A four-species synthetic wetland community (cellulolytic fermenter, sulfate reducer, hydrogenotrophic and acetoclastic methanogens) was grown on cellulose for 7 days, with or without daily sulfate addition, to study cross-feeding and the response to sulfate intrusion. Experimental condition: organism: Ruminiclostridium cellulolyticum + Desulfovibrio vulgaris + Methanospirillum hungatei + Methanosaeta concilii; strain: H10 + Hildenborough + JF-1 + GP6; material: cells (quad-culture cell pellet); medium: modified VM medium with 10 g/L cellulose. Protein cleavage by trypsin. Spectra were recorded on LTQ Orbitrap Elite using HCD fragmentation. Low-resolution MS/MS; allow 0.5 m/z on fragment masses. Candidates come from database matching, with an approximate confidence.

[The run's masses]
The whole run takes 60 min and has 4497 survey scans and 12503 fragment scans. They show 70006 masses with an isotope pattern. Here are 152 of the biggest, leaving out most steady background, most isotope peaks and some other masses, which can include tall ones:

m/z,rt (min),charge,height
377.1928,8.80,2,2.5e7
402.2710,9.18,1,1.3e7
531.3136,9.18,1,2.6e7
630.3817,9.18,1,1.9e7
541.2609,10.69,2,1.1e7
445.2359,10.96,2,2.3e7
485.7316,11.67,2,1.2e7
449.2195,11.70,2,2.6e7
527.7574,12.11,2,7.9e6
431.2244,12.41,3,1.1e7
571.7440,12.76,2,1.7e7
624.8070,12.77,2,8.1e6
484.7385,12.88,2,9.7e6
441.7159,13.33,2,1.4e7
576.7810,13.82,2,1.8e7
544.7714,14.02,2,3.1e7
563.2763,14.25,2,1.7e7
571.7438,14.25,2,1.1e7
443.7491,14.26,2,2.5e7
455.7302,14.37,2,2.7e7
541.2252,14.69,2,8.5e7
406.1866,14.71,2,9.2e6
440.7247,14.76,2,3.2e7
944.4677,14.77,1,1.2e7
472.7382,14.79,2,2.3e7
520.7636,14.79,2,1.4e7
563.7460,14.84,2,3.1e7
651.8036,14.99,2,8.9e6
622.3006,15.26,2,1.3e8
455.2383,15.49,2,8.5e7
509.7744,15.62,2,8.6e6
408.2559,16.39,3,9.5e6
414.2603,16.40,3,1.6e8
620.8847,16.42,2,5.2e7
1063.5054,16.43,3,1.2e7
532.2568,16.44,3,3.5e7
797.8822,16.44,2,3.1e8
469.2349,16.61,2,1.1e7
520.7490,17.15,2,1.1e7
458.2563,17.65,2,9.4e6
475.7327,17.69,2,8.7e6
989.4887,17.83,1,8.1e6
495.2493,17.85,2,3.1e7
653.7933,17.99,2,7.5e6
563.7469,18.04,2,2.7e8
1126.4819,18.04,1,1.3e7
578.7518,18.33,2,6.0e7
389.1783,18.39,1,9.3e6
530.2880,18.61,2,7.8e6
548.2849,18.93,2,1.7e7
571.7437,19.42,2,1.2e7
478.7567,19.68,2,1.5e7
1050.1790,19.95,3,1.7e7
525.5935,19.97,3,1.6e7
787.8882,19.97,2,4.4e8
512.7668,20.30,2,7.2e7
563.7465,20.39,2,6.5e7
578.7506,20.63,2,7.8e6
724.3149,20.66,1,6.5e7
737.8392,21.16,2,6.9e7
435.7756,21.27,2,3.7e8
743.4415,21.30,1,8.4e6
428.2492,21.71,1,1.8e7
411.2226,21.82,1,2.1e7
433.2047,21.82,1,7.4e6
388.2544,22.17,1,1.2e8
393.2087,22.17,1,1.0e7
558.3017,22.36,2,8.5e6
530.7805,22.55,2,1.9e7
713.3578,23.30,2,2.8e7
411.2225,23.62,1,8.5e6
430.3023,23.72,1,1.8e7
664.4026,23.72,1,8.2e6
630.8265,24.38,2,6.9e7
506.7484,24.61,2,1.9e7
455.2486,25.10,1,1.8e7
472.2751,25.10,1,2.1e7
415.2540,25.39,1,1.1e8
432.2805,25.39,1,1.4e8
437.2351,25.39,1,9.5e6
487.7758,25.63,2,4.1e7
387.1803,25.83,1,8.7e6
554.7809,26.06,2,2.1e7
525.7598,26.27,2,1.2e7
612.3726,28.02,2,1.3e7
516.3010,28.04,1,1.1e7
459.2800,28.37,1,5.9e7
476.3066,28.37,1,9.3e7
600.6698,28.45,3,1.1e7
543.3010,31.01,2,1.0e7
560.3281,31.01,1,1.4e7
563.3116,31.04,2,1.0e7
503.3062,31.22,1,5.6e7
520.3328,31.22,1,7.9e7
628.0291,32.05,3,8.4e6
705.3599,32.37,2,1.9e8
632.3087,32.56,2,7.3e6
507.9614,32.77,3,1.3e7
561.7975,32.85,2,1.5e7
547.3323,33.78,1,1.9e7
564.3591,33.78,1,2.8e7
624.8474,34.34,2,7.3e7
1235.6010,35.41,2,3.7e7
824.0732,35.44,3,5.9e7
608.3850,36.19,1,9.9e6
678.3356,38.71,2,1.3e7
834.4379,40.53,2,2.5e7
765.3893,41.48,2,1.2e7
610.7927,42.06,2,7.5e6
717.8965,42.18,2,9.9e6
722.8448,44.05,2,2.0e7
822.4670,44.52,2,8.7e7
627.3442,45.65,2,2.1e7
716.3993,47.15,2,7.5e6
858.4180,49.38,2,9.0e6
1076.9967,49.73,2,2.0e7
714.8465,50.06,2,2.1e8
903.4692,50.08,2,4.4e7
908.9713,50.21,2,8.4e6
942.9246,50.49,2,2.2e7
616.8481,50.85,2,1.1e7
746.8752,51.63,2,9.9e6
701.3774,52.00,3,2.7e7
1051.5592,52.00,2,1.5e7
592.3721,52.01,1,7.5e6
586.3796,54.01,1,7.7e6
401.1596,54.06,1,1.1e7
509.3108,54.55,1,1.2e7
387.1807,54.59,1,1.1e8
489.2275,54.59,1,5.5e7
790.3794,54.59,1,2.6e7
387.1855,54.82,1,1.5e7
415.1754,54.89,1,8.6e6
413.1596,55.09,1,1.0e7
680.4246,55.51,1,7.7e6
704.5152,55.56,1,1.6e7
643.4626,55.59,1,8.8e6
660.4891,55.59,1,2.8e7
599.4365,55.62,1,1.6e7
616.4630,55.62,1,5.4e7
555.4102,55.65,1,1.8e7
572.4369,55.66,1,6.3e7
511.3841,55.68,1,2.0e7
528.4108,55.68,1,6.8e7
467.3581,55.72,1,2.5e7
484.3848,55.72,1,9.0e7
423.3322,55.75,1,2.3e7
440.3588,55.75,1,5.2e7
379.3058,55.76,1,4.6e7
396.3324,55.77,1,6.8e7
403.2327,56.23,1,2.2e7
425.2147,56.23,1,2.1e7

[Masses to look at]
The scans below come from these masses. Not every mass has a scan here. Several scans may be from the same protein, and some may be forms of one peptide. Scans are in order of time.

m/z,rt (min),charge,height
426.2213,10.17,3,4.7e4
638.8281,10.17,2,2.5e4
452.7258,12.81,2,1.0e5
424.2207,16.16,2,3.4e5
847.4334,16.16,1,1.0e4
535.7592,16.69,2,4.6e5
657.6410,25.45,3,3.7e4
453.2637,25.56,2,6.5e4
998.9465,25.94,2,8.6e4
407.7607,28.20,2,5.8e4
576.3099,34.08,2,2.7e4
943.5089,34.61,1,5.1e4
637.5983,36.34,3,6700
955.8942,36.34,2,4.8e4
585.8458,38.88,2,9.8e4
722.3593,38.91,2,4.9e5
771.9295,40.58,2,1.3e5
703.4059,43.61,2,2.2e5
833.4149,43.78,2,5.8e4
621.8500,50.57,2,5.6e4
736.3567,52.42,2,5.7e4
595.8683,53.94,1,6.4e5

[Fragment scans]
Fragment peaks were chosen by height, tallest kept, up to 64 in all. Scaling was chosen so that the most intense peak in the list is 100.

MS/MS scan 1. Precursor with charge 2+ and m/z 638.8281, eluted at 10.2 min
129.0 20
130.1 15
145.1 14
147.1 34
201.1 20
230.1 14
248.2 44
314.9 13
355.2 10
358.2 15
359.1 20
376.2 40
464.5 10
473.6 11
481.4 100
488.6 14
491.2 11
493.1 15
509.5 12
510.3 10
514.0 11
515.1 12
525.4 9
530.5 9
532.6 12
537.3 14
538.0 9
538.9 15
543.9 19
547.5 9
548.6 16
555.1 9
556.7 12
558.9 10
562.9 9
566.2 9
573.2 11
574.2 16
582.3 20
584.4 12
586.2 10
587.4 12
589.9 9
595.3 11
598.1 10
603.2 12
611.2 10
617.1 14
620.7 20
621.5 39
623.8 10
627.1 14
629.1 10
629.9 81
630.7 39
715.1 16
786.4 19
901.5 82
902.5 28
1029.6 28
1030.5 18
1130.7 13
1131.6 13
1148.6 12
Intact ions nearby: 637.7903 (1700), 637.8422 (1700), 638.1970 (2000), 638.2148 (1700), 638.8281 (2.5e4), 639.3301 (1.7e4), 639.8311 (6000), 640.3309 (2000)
Ions assigned:
ion	m/z
y1	147.1
y2	248.2
y3	376.2
y4	491.2
y8^2	481.4
y9^2	538.9
y10^2	582.3
b2	201.1
b7	786.4
b8	901.5
b9	1029.6
b10	1130.7
y1-H2O	129.0
y2-H2O	230.1
precursor-H2O^2	629.9
b8+i	902.5
b9+i	1030.5
Potential peptides:
1. LSDSRNIDQTK 99%

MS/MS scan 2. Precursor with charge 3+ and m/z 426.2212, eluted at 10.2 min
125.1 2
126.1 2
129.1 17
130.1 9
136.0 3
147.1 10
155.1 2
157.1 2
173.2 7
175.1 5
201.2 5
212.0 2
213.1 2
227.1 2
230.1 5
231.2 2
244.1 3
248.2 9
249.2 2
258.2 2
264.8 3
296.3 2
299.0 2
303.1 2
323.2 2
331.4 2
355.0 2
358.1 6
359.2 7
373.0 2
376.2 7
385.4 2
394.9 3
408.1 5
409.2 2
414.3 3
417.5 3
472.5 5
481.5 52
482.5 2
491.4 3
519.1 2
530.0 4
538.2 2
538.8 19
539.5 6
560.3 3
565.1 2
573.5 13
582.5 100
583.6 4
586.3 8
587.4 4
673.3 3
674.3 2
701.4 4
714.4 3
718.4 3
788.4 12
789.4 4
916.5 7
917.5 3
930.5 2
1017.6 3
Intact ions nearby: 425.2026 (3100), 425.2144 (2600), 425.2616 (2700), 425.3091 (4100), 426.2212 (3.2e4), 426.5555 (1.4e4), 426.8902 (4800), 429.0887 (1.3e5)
Same neutral mass as scan 1, at another charge and at about the same time. Shared peaks include that scan's b2, y1, y2, y3, y8^2, y9^2 and y10^2.
Ions assigned:
ion	m/z
y1	147.1
y2	248.2
y3	376.2
y6	718.4
y8^2	481.5
y9^2	538.8
y10^2	582.5
b2	201.2
b6	673.3
y1-H2O	129.1
y2-H2O	230.1
y10-H2O^2	573.5
a2	173.2
Potential peptides:
1. LSDSRNIDQTK 99%

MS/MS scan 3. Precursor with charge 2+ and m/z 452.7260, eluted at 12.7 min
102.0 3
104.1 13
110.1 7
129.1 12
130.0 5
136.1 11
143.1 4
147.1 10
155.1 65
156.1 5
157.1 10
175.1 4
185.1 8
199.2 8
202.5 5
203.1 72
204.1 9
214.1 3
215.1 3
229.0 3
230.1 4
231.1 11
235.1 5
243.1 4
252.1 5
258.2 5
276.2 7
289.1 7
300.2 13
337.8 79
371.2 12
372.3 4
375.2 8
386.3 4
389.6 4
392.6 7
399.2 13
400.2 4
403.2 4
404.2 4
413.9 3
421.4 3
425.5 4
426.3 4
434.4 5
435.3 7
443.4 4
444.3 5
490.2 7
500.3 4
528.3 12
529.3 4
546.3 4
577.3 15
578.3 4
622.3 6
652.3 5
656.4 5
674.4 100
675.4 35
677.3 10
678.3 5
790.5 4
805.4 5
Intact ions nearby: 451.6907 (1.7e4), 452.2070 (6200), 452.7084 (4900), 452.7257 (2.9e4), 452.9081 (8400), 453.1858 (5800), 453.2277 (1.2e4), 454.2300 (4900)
Ions assigned:
ion	m/z
y1	147.1
y2	276.2
y3	375.2
y4	490.2
y5	577.3
y6	674.4
y6^2	337.8
y7	805.4
y7^2	403.2
b2	231.1
y1-H2O	129.1
y2-H2O	258.2
y6-H2O	656.4
a2	203.1
a3	300.2
immonium M	104.1
y5+i	578.3
y6+i	675.4
Potential peptides:
1. VMPSDVEK 99%

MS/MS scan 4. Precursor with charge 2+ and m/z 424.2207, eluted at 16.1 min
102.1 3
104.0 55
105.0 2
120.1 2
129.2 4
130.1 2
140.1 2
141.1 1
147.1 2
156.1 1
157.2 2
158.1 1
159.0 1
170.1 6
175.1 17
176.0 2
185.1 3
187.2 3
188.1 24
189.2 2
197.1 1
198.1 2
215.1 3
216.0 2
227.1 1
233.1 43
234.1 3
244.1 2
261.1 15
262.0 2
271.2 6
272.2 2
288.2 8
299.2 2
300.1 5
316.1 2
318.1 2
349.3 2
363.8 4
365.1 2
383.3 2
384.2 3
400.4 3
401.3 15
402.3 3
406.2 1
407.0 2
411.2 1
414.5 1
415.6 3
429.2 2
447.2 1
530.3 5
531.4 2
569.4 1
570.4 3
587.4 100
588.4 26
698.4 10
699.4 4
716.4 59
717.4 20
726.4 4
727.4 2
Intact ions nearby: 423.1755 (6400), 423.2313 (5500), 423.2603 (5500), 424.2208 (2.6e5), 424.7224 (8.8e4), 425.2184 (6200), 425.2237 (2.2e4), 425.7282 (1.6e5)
Ions assigned:
ion	m/z
y1	175.1
y2	288.2
y3	401.3
y4	530.3
y5	587.4
y6	716.4
b2	261.1
b3	318.1
y1-H2O	157.2
y2-NH3	271.2
y3-NH3	384.2
y5-NH3	570.4
y6-H2O	698.4
b3-H2O	300.1
a2	233.1
y3+i	402.3
y4+i	531.4
y5+i	588.4
y6+i	717.4
Potential peptides:
1. MEGEIIR 99%

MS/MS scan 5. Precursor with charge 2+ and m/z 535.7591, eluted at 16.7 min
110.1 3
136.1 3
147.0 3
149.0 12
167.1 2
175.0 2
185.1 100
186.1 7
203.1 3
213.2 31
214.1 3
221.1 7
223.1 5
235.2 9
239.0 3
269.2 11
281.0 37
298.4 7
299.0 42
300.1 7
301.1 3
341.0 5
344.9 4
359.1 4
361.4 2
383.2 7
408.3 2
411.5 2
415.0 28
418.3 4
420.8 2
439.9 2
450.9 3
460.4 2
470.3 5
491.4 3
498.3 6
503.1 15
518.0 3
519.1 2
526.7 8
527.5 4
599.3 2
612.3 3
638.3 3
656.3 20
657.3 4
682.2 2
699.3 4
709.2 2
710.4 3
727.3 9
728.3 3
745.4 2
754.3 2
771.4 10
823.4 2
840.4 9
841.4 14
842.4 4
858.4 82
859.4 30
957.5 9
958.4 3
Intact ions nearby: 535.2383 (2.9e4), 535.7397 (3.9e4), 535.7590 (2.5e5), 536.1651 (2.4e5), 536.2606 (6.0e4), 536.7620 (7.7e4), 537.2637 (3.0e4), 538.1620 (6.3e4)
Ions assigned:
ion	m/z
y2	269.2
y3	383.2
y4	498.3
y5	599.3
y6	656.3
y7	771.4
y8	858.4
y9	957.5
b2	213.2
y6-H2O	638.3
y8-H2O	840.4
y8-NH3	841.4
a2	185.1
precursor-H2O^2	526.7
immonium H	110.1
y6+i	657.3
y8-NH3+i	842.4
y8+i	859.4
y9+i	958.4
Potential peptides:
1. LVSDGTDNHL 99%

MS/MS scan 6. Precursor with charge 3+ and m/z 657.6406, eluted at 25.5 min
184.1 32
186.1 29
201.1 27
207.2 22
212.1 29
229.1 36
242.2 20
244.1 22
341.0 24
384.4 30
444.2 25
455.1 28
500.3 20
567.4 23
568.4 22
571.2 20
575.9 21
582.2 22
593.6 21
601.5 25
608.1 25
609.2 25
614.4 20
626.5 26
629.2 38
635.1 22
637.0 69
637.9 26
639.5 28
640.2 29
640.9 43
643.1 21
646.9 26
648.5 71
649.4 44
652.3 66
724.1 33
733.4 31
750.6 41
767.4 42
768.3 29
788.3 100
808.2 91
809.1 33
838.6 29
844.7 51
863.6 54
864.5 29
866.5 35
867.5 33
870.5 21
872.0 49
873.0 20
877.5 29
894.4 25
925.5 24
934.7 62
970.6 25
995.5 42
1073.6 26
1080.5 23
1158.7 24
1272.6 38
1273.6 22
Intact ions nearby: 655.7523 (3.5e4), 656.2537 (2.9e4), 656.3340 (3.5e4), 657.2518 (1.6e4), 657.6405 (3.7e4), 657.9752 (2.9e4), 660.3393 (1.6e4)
Ions assigned:
ion	m/z
y4	567.4
y6	767.4
y6^2	384.4
y7	866.5
y8	995.5
y9	1158.7
y10	1272.6
y10^2	637.0
y12^2	750.6
y13^2	808.2
y14^2	872.0
b2	229.1
b2-NH3	212.1
b4-NH3	455.1
a2	201.1
a4	444.2
y10+i	1273.6
Potential peptides:
1. NNQDNINYEVAEKYEK 99%

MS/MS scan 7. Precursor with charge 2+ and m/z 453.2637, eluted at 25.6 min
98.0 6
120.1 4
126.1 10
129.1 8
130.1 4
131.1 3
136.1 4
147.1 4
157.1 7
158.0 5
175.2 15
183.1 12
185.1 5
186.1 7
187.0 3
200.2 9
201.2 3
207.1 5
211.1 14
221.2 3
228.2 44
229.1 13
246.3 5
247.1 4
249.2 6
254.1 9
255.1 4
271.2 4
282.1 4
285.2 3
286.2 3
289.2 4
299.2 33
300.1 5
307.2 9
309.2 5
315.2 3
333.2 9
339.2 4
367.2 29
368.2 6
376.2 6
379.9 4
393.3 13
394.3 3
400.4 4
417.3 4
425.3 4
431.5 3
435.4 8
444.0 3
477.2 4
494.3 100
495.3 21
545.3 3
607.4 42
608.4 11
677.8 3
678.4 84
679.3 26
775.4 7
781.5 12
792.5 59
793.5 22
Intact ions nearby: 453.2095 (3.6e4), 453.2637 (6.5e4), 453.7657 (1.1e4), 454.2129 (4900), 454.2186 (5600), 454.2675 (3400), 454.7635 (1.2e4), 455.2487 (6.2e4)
Ions assigned:
ion	m/z
y1	175.2
y2	246.3
y3	393.3
y4	494.3
y5	607.4
y6	678.4
y7	792.5
b2	228.2
b3	299.2
y1-H2O	157.1
y3-NH3	376.2
y4-NH3	477.2
y7-NH3	775.4
b2-NH3	211.1
b3-NH3	282.1
a2	200.2
a3	271.2
immonium F	120.1
y5+i	608.4
y6+i	679.3
y7+i	793.5
Potential peptides:
1. INAITFAR 99%

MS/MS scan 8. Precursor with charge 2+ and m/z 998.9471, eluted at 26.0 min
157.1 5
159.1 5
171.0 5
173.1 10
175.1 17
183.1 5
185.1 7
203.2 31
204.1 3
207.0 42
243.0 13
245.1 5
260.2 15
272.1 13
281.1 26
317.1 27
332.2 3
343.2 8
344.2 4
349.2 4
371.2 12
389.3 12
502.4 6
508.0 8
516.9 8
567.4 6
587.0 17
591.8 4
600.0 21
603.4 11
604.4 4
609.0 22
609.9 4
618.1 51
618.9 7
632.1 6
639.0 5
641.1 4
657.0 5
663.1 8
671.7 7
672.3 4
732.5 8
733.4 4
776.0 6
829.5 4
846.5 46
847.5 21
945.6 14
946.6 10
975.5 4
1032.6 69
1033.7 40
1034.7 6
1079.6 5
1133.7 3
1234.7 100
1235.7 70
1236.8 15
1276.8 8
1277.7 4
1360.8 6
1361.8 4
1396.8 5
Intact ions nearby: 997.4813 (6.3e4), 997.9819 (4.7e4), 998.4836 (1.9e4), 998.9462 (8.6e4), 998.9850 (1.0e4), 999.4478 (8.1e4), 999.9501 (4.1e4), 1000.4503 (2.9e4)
Ions assigned: no assignments
Potential peptides: no peptide assigned

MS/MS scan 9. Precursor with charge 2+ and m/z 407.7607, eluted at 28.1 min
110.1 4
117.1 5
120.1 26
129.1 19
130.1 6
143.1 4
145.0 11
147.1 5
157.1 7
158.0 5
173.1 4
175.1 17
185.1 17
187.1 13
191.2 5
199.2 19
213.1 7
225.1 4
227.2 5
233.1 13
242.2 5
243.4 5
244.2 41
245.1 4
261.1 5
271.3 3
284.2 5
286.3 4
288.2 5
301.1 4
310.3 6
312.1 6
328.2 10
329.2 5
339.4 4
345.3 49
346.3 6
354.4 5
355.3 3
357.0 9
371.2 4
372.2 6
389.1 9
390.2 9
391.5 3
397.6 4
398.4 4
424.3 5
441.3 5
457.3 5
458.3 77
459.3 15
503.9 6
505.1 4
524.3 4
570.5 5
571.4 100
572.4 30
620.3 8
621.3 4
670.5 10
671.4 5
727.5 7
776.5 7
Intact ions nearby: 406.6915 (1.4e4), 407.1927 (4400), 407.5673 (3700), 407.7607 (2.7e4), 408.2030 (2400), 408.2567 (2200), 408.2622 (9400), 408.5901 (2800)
Ions assigned:
ion	m/z
y1	175.1
y2	288.2
y3	345.3
y4	458.3
y5	571.4
y6	670.5
y7	727.5
b2	145.0
b3	244.2
y2-NH3	271.3
y3-NH3	328.2
y4-NH3	441.3
a2	117.1
y4+i	459.3
y5+i	572.4
y6+i	671.4
Potential peptides:
1. SGVLLGIR 99%

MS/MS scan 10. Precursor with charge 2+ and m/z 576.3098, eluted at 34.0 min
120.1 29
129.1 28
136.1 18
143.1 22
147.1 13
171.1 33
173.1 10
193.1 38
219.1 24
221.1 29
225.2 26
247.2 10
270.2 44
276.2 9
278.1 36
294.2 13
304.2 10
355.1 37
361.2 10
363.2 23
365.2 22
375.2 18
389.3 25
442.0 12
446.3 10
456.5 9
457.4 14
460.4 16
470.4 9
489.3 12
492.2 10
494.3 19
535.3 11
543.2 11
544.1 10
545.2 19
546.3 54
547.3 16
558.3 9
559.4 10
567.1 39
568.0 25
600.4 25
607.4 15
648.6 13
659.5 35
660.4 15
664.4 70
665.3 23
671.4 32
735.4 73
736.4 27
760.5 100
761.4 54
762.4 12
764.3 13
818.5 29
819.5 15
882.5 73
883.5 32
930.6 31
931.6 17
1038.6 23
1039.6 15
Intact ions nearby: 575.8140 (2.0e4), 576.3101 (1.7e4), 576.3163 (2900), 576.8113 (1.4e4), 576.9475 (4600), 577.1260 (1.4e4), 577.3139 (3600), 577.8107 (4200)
Ions assigned:
ion	m/z
y1	147.1
y2	294.2
y3	365.2
y4	494.3
y5	607.4
y5^2	304.2
y6	664.4
y7	735.4
y8	882.5
y8^2	442.0
y10	1038.6
b2	171.1
b3	270.2
b6	545.2
y1-H2O	129.1
y2-H2O	276.2
b5-H2O	470.4
a2	143.1
a4	389.3
precursor-H2O^2	567.1
immonium F	120.1
y6+i	665.3
y7+i	736.4
y8+i	883.5
y10+i	1039.6
Potential peptides:
1. LGVFAGIEAM[Oxidation]K 99%

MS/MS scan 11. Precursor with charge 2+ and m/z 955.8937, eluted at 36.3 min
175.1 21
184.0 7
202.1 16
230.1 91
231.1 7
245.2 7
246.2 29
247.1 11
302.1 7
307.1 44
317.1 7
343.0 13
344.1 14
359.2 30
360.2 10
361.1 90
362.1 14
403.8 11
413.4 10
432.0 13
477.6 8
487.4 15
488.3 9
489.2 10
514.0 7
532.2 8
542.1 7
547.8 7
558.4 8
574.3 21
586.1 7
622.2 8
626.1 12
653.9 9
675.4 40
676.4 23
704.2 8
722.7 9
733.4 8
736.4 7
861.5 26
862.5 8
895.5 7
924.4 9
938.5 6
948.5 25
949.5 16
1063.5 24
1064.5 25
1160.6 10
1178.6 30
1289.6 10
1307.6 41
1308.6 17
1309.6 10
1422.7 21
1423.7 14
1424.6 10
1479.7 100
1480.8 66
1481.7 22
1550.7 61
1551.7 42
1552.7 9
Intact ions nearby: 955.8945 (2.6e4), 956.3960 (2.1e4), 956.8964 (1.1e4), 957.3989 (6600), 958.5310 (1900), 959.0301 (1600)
Ions assigned:
ion	m/z
y1	175.1
y2	246.2
y3	359.2
y4	487.4
y5	574.3
y6	675.4
y7	861.5
y8	948.5
y9	1063.5
y10	1178.6
y11	1307.6
y12	1422.7
y13	1479.7
y14	1550.7
b2	230.1
b3	361.1
b5	489.2
b7	733.4
y10-H2O	1160.6
y11-H2O	1289.6
b3-H2O	343.0
b3-NH3	344.1
b6-H2O	586.1
a2	202.1
y3+i	360.2
b3+i	362.1
y6+i	676.4
y7+i	862.5
y8+i	949.5
y11+i	1308.6
y12+i	1423.7
y13+i	1480.8
y14+i	1551.7
Potential peptides:
1. NDMAGDEDDSWTSQLAR 99%

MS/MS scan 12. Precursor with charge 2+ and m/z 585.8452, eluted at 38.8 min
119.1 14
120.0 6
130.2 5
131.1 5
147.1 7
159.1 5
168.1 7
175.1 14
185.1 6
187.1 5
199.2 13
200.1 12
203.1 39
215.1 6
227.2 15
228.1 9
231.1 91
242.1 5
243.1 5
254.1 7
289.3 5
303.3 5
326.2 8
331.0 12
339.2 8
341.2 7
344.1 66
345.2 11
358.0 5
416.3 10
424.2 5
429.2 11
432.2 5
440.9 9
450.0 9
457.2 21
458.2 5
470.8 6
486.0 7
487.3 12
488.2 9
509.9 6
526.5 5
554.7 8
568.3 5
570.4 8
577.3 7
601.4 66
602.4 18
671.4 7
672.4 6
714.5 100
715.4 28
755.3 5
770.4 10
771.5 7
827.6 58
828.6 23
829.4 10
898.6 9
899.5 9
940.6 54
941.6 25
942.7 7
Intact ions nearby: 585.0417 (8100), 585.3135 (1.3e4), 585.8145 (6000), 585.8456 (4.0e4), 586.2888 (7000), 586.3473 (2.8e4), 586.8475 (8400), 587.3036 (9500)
Ions assigned:
ion	m/z
y1	175.1
y2	303.3
y3	416.3
y4	487.3
y5	601.4
y6	714.5
y7	827.6
y8	940.6
y8^2	470.8
b2	231.1
b3	344.1
b4	457.2
b5	570.4
b3-H2O	326.2
a2	203.1
a4	429.2
b4+i	458.2
y5+i	602.4
y6+i	715.4
y7+i	828.6
y8+i	941.6
Potential peptides:
1. TELLINALQR 99%

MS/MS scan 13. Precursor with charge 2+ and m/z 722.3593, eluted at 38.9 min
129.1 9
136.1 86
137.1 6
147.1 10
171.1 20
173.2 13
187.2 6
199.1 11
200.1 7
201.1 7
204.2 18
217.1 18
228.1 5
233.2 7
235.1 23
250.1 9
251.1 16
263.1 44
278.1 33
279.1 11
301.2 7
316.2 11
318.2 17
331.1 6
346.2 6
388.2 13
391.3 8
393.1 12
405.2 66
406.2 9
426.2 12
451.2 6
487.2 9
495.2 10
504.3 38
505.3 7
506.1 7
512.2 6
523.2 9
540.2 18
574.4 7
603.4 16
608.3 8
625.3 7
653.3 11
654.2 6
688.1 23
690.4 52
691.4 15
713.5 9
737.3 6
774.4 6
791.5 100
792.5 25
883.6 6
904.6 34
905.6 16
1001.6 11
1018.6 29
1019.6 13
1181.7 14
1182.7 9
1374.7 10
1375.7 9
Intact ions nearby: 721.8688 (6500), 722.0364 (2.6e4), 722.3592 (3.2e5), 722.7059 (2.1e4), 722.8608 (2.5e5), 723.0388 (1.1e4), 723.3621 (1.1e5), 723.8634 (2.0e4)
Ions assigned:
ion	m/z
y1	147.1
y2	204.2
y3	318.2
y4	405.2
y5	504.3
y6	603.4
y7	690.4
y7^2	346.2
y8	791.5
y9	904.6
y10	1018.6
y11	1181.7
b2	263.1
b3	426.2
b4	540.2
b5	653.3
y1-H2O	129.1
y2-NH3	187.2
y3-NH3	301.2
y4-NH3	388.2
y5-NH3	487.2
y8-NH3	774.4
y10-NH3	1001.6
b4-NH3	523.2
b6-NH3	737.3
a2	235.1
a4	512.2
a5	625.3
precursor-H2O^2	713.5
immonium Y	136.1
y4+i	406.2
y5+i	505.3
y7+i	691.4
y8+i	792.5
y9+i	905.6
y10+i	1019.6
y11+i	1182.7
Potential peptides:
1. FDYNLTSVVSNGK 99%

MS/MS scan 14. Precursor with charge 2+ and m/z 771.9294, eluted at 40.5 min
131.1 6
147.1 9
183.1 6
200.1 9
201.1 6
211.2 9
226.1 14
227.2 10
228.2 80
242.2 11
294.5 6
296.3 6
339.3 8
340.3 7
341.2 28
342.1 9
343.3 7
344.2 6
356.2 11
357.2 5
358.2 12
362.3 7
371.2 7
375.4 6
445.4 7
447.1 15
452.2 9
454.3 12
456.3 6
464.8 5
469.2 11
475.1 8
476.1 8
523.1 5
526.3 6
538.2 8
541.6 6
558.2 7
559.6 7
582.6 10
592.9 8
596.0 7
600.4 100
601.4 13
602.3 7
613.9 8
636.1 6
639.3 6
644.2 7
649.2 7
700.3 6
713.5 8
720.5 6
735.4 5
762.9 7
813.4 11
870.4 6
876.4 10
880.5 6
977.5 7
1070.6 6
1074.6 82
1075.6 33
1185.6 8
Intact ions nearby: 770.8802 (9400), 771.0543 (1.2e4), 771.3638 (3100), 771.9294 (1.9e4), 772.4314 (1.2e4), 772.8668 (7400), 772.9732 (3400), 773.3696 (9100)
Ions assigned:
ion	m/z
y1	147.1
y3	375.4
y5	600.4
y6	713.5
y7	876.4
y8	977.5
y9	1074.6
b2	228.2
b3	341.2
b4	469.2
y3-NH3	358.2
y10-NH3	1185.6
y10-H2O^2	592.9
b2-NH3	211.2
b4-NH3	452.2
b7-NH3	813.4
a2	200.1
a6	639.3
y9^2 or a5	538.2
y5+i	601.4
y9+i	1075.6
Potential peptides:
1. INLQPTYIPQIDK 99%

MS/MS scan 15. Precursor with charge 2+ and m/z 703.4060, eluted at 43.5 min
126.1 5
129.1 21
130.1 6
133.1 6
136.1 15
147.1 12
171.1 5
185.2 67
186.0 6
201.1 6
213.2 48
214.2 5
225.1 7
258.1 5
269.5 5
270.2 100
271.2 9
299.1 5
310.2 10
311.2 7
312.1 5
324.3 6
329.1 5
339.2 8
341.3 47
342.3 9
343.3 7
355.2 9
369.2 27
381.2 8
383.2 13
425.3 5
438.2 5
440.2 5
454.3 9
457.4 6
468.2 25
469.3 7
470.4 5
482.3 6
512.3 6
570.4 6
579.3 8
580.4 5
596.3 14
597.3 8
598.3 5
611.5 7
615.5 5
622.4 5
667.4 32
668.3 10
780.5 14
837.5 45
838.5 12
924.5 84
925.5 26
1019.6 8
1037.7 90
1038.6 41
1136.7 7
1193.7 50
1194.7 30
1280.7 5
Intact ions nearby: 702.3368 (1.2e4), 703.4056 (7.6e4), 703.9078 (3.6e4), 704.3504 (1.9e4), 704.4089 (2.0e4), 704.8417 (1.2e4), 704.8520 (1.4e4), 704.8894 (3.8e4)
Ions assigned:
ion	m/z
y1	147.1
y2	310.2
y3	381.2
y4	468.2
y5	596.3
y6	667.4
y7	780.5
y8	837.5
y9	924.5
y10	1037.7
y11	1136.7
y12	1193.7
b2	213.2
b3	270.2
b4	369.2
b5	482.3
y1-H2O	129.1
y5-NH3	579.3
y10-H2O	1019.6
a2	185.2
a4	341.3
immonium Y	136.1
y4+i	469.3
y6+i	668.3
y8+i	838.5
y9+i	925.5
y10+i	1038.6
y12+i	1194.7
Potential peptides:
1. VLGVLSGIAQSAYK 99%

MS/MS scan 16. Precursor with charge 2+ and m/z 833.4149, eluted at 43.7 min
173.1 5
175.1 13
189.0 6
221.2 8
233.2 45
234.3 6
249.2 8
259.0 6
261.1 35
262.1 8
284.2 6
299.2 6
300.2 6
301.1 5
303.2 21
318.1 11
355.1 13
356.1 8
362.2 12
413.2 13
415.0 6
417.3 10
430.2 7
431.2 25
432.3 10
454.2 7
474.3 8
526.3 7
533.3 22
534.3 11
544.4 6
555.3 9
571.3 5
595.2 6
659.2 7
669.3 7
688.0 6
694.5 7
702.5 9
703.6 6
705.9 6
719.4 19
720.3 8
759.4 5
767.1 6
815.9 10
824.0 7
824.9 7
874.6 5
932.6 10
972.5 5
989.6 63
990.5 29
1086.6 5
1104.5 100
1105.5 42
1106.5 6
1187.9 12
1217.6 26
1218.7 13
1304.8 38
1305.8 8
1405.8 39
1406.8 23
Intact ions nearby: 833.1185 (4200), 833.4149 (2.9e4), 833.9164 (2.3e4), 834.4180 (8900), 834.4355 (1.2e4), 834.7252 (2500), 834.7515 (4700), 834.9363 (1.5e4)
Ions assigned:
ion	m/z
y1	175.1
y2	303.2
y3	432.3
y4	533.3
y5	719.4
y7	932.6
y8	989.6
y9	1104.5
y10	1217.6
y11	1304.8
y12	1405.8
b2	261.1
b3	362.2
y8-NH3	972.5
y9-H2O	1086.6
y12-H2O^2	694.5
b4-H2O	431.2
b5-H2O	544.4
b6-H2O	659.2
a2	233.2
y5+i	720.3
y8+i	990.5
y9+i	1105.5
y10+i	1218.7
y11+i	1305.8
y12+i	1406.8
Potential peptides:
1. IFTSIDGVNWTEQR 99%

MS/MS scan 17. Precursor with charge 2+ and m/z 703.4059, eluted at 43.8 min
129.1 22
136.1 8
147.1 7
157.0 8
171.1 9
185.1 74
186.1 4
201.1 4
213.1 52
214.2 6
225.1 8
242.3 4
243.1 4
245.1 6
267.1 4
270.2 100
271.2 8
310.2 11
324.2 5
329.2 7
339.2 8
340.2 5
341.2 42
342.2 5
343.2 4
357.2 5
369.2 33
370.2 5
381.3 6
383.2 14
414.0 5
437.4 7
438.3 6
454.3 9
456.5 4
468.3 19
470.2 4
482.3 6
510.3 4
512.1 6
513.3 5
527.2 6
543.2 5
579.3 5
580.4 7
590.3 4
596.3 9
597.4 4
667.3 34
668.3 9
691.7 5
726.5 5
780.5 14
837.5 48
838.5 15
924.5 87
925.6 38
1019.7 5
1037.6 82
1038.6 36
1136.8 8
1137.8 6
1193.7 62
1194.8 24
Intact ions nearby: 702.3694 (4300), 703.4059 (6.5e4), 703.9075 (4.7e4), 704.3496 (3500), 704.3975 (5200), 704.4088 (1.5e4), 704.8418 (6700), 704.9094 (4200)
Same precursor as scan 15 and at about the same time. Shared peaks include that scan's y5, y6, y7, y8, y9, y10, y11 and y12.
Ions assigned:
ion	m/z
y1	147.1
y2	310.2
y3	381.3
y4	468.3
y5	596.3
y6	667.3
y7	780.5
y8	837.5
y9	924.5
y10	1037.6
y11	1136.8
y12	1193.7
b2	213.1
b3	270.2
b4	369.2
b5	482.3
y1-H2O	129.1
y5-NH3	579.3
y10-H2O	1019.7
a2	185.1
a3	242.3
a5	454.3
immonium Y	136.1
b4+i	370.2
y6+i	668.3
y8+i	838.5
y9+i	925.6
y10+i	1038.6
y11+i	1137.8
y12+i	1194.8
Potential peptides:
1. VLGVLSGIAQSAYK 99%

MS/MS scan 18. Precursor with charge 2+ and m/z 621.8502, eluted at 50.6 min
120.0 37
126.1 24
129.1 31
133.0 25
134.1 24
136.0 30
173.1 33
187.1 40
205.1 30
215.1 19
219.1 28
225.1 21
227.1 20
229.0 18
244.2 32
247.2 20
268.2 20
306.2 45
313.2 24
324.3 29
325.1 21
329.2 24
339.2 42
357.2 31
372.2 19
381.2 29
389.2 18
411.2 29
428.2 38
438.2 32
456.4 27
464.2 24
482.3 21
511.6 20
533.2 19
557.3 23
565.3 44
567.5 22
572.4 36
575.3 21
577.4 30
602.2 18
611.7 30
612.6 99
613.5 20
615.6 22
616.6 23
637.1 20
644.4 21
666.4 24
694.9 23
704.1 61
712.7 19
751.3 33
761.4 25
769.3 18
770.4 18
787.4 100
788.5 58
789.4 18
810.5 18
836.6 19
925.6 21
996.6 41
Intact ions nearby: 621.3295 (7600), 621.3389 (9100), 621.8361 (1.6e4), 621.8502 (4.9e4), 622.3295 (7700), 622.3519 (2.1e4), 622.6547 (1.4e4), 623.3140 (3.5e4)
Ions assigned:
ion	m/z
y1	134.1
y2	205.1
y3	306.2
y5	464.2
y6	577.4
y8	787.4
b2	187.1
b5	456.4
b7	666.4
b9	836.6
y4-H2O	389.2
b3-H2O	268.2
precursor-H2O^2	612.6
y8+i	788.5
Potential peptides:
1. VSVGLPLIGTTAD 99%

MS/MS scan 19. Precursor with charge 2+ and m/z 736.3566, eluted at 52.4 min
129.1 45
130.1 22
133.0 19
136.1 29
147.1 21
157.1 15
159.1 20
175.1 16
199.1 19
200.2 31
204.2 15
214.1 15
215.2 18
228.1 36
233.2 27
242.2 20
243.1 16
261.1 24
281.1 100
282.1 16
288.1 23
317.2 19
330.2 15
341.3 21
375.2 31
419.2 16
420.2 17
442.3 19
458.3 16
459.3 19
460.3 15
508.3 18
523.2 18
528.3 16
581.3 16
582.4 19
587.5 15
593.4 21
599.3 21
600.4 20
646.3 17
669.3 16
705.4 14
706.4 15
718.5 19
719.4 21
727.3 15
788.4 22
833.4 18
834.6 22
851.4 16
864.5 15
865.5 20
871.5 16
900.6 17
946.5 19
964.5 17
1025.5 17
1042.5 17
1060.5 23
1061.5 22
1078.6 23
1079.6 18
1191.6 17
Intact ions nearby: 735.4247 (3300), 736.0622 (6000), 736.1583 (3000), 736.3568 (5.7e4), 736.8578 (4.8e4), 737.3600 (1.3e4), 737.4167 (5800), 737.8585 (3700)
Ions assigned:
ion	m/z
y2	281.1
y4	508.3
b2	159.1
b4	317.2
b9	851.4
b10	964.5
b11	1078.6
b12	1191.6
b3-H2O	242.2
b6-H2O	528.3
b7-H2O	599.3
b9-H2O	833.4
b10-H2O	946.5
b11-H2O	1060.5
precursor-H2O^2	727.3
b11+i	1079.6
Potential peptides:
1. GTTGTQASFLNLFD 85%

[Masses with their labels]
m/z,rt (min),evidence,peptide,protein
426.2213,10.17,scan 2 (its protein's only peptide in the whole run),LSDSRNIDQTK,Stage II sporulation protein R (B8I599) (rests on one peptide)
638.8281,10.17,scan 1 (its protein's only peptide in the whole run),LSDSRNIDQTK,Stage II sporulation protein R (B8I599) (rests on one peptide)
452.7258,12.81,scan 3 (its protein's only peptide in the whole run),VMPSDVEK,DNA topoisomerase (ATP-hydrolyzing) (B8I1F4) (rests on one peptide)
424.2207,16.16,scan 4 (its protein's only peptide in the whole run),MEGEIIR,rnr (rests on one peptide)
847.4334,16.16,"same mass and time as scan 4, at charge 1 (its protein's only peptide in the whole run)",MEGEIIR,rnr (rests on one peptide)
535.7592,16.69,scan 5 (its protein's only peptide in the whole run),LVSDGTDNHL,glyA (rests on one peptide)
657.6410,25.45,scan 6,NNQDNINYEVAEKYEK,Adenylosuccinate lyase (B8I7U5)
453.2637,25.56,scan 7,INAITFAR,pyrG
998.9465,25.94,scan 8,unknown,-
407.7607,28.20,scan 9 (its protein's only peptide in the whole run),SGVLLGIR,Lipoprotein (B8I4T5) (rests on one peptide)
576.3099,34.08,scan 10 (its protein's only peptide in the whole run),LGVFAGIEAM[Oxidation]K,fabZ (rests on one peptide)
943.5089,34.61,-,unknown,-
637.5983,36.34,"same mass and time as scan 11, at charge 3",NDMAGDEDDSWTSQLAR,cbiKp
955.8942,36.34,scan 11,NDMAGDEDDSWTSQLAR,cbiKp
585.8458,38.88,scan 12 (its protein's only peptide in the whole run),TELLINALQR,ispE (rests on one peptide)
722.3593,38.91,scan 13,FDYNLTSVVSNGK,Photosynthesis system II assembly factor Ycf48/Hcf136-like domain-containing protein (B8I780)
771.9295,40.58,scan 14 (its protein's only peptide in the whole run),INLQPTYIPQIDK,Glyoxalase/bleomycin resistance protein/dioxygenase (B8I9D7) (rests on one peptide)
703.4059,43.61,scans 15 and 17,VLGVLSGIAQSAYK,Adenylosuccinate lyase (B8I7U5)
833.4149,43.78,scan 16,IFTSIDGVNWTEQR,Photosynthesis system II assembly factor Ycf48/Hcf136-like domain-containing protein (B8I780)
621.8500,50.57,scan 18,VSVGLPLIGTTAD,cbiKp
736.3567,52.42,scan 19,GTTGTQASFLNLFD,Adenylosuccinate lyase (B8I7U5)
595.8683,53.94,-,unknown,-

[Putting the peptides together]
- Scans 6, 15, 17 and 19: 3 peptides of Adenylosuccinate lyase (Ccel_0723, B8I7U5). These scans cover residues 59-74, 192-205 and 243-256 of its 475 residues.
- Scans 11 and 18: 2 peptides of Sirohydrochlorin cobaltochelatase CbiKP (cbiKp, Q72EC8, Nitratidesulfovibrio vulgaris). These scans cover residues 143-155 and 247-263 of its 297 residues.
- Scans 13 and 16: 2 peptides of Photosynthesis system II assembly factor Ycf48/Hcf136-like domain-containing protein (Ccel_0623, B8I780). These scans cover residues 116-128 and 473-486 of its 614 residues.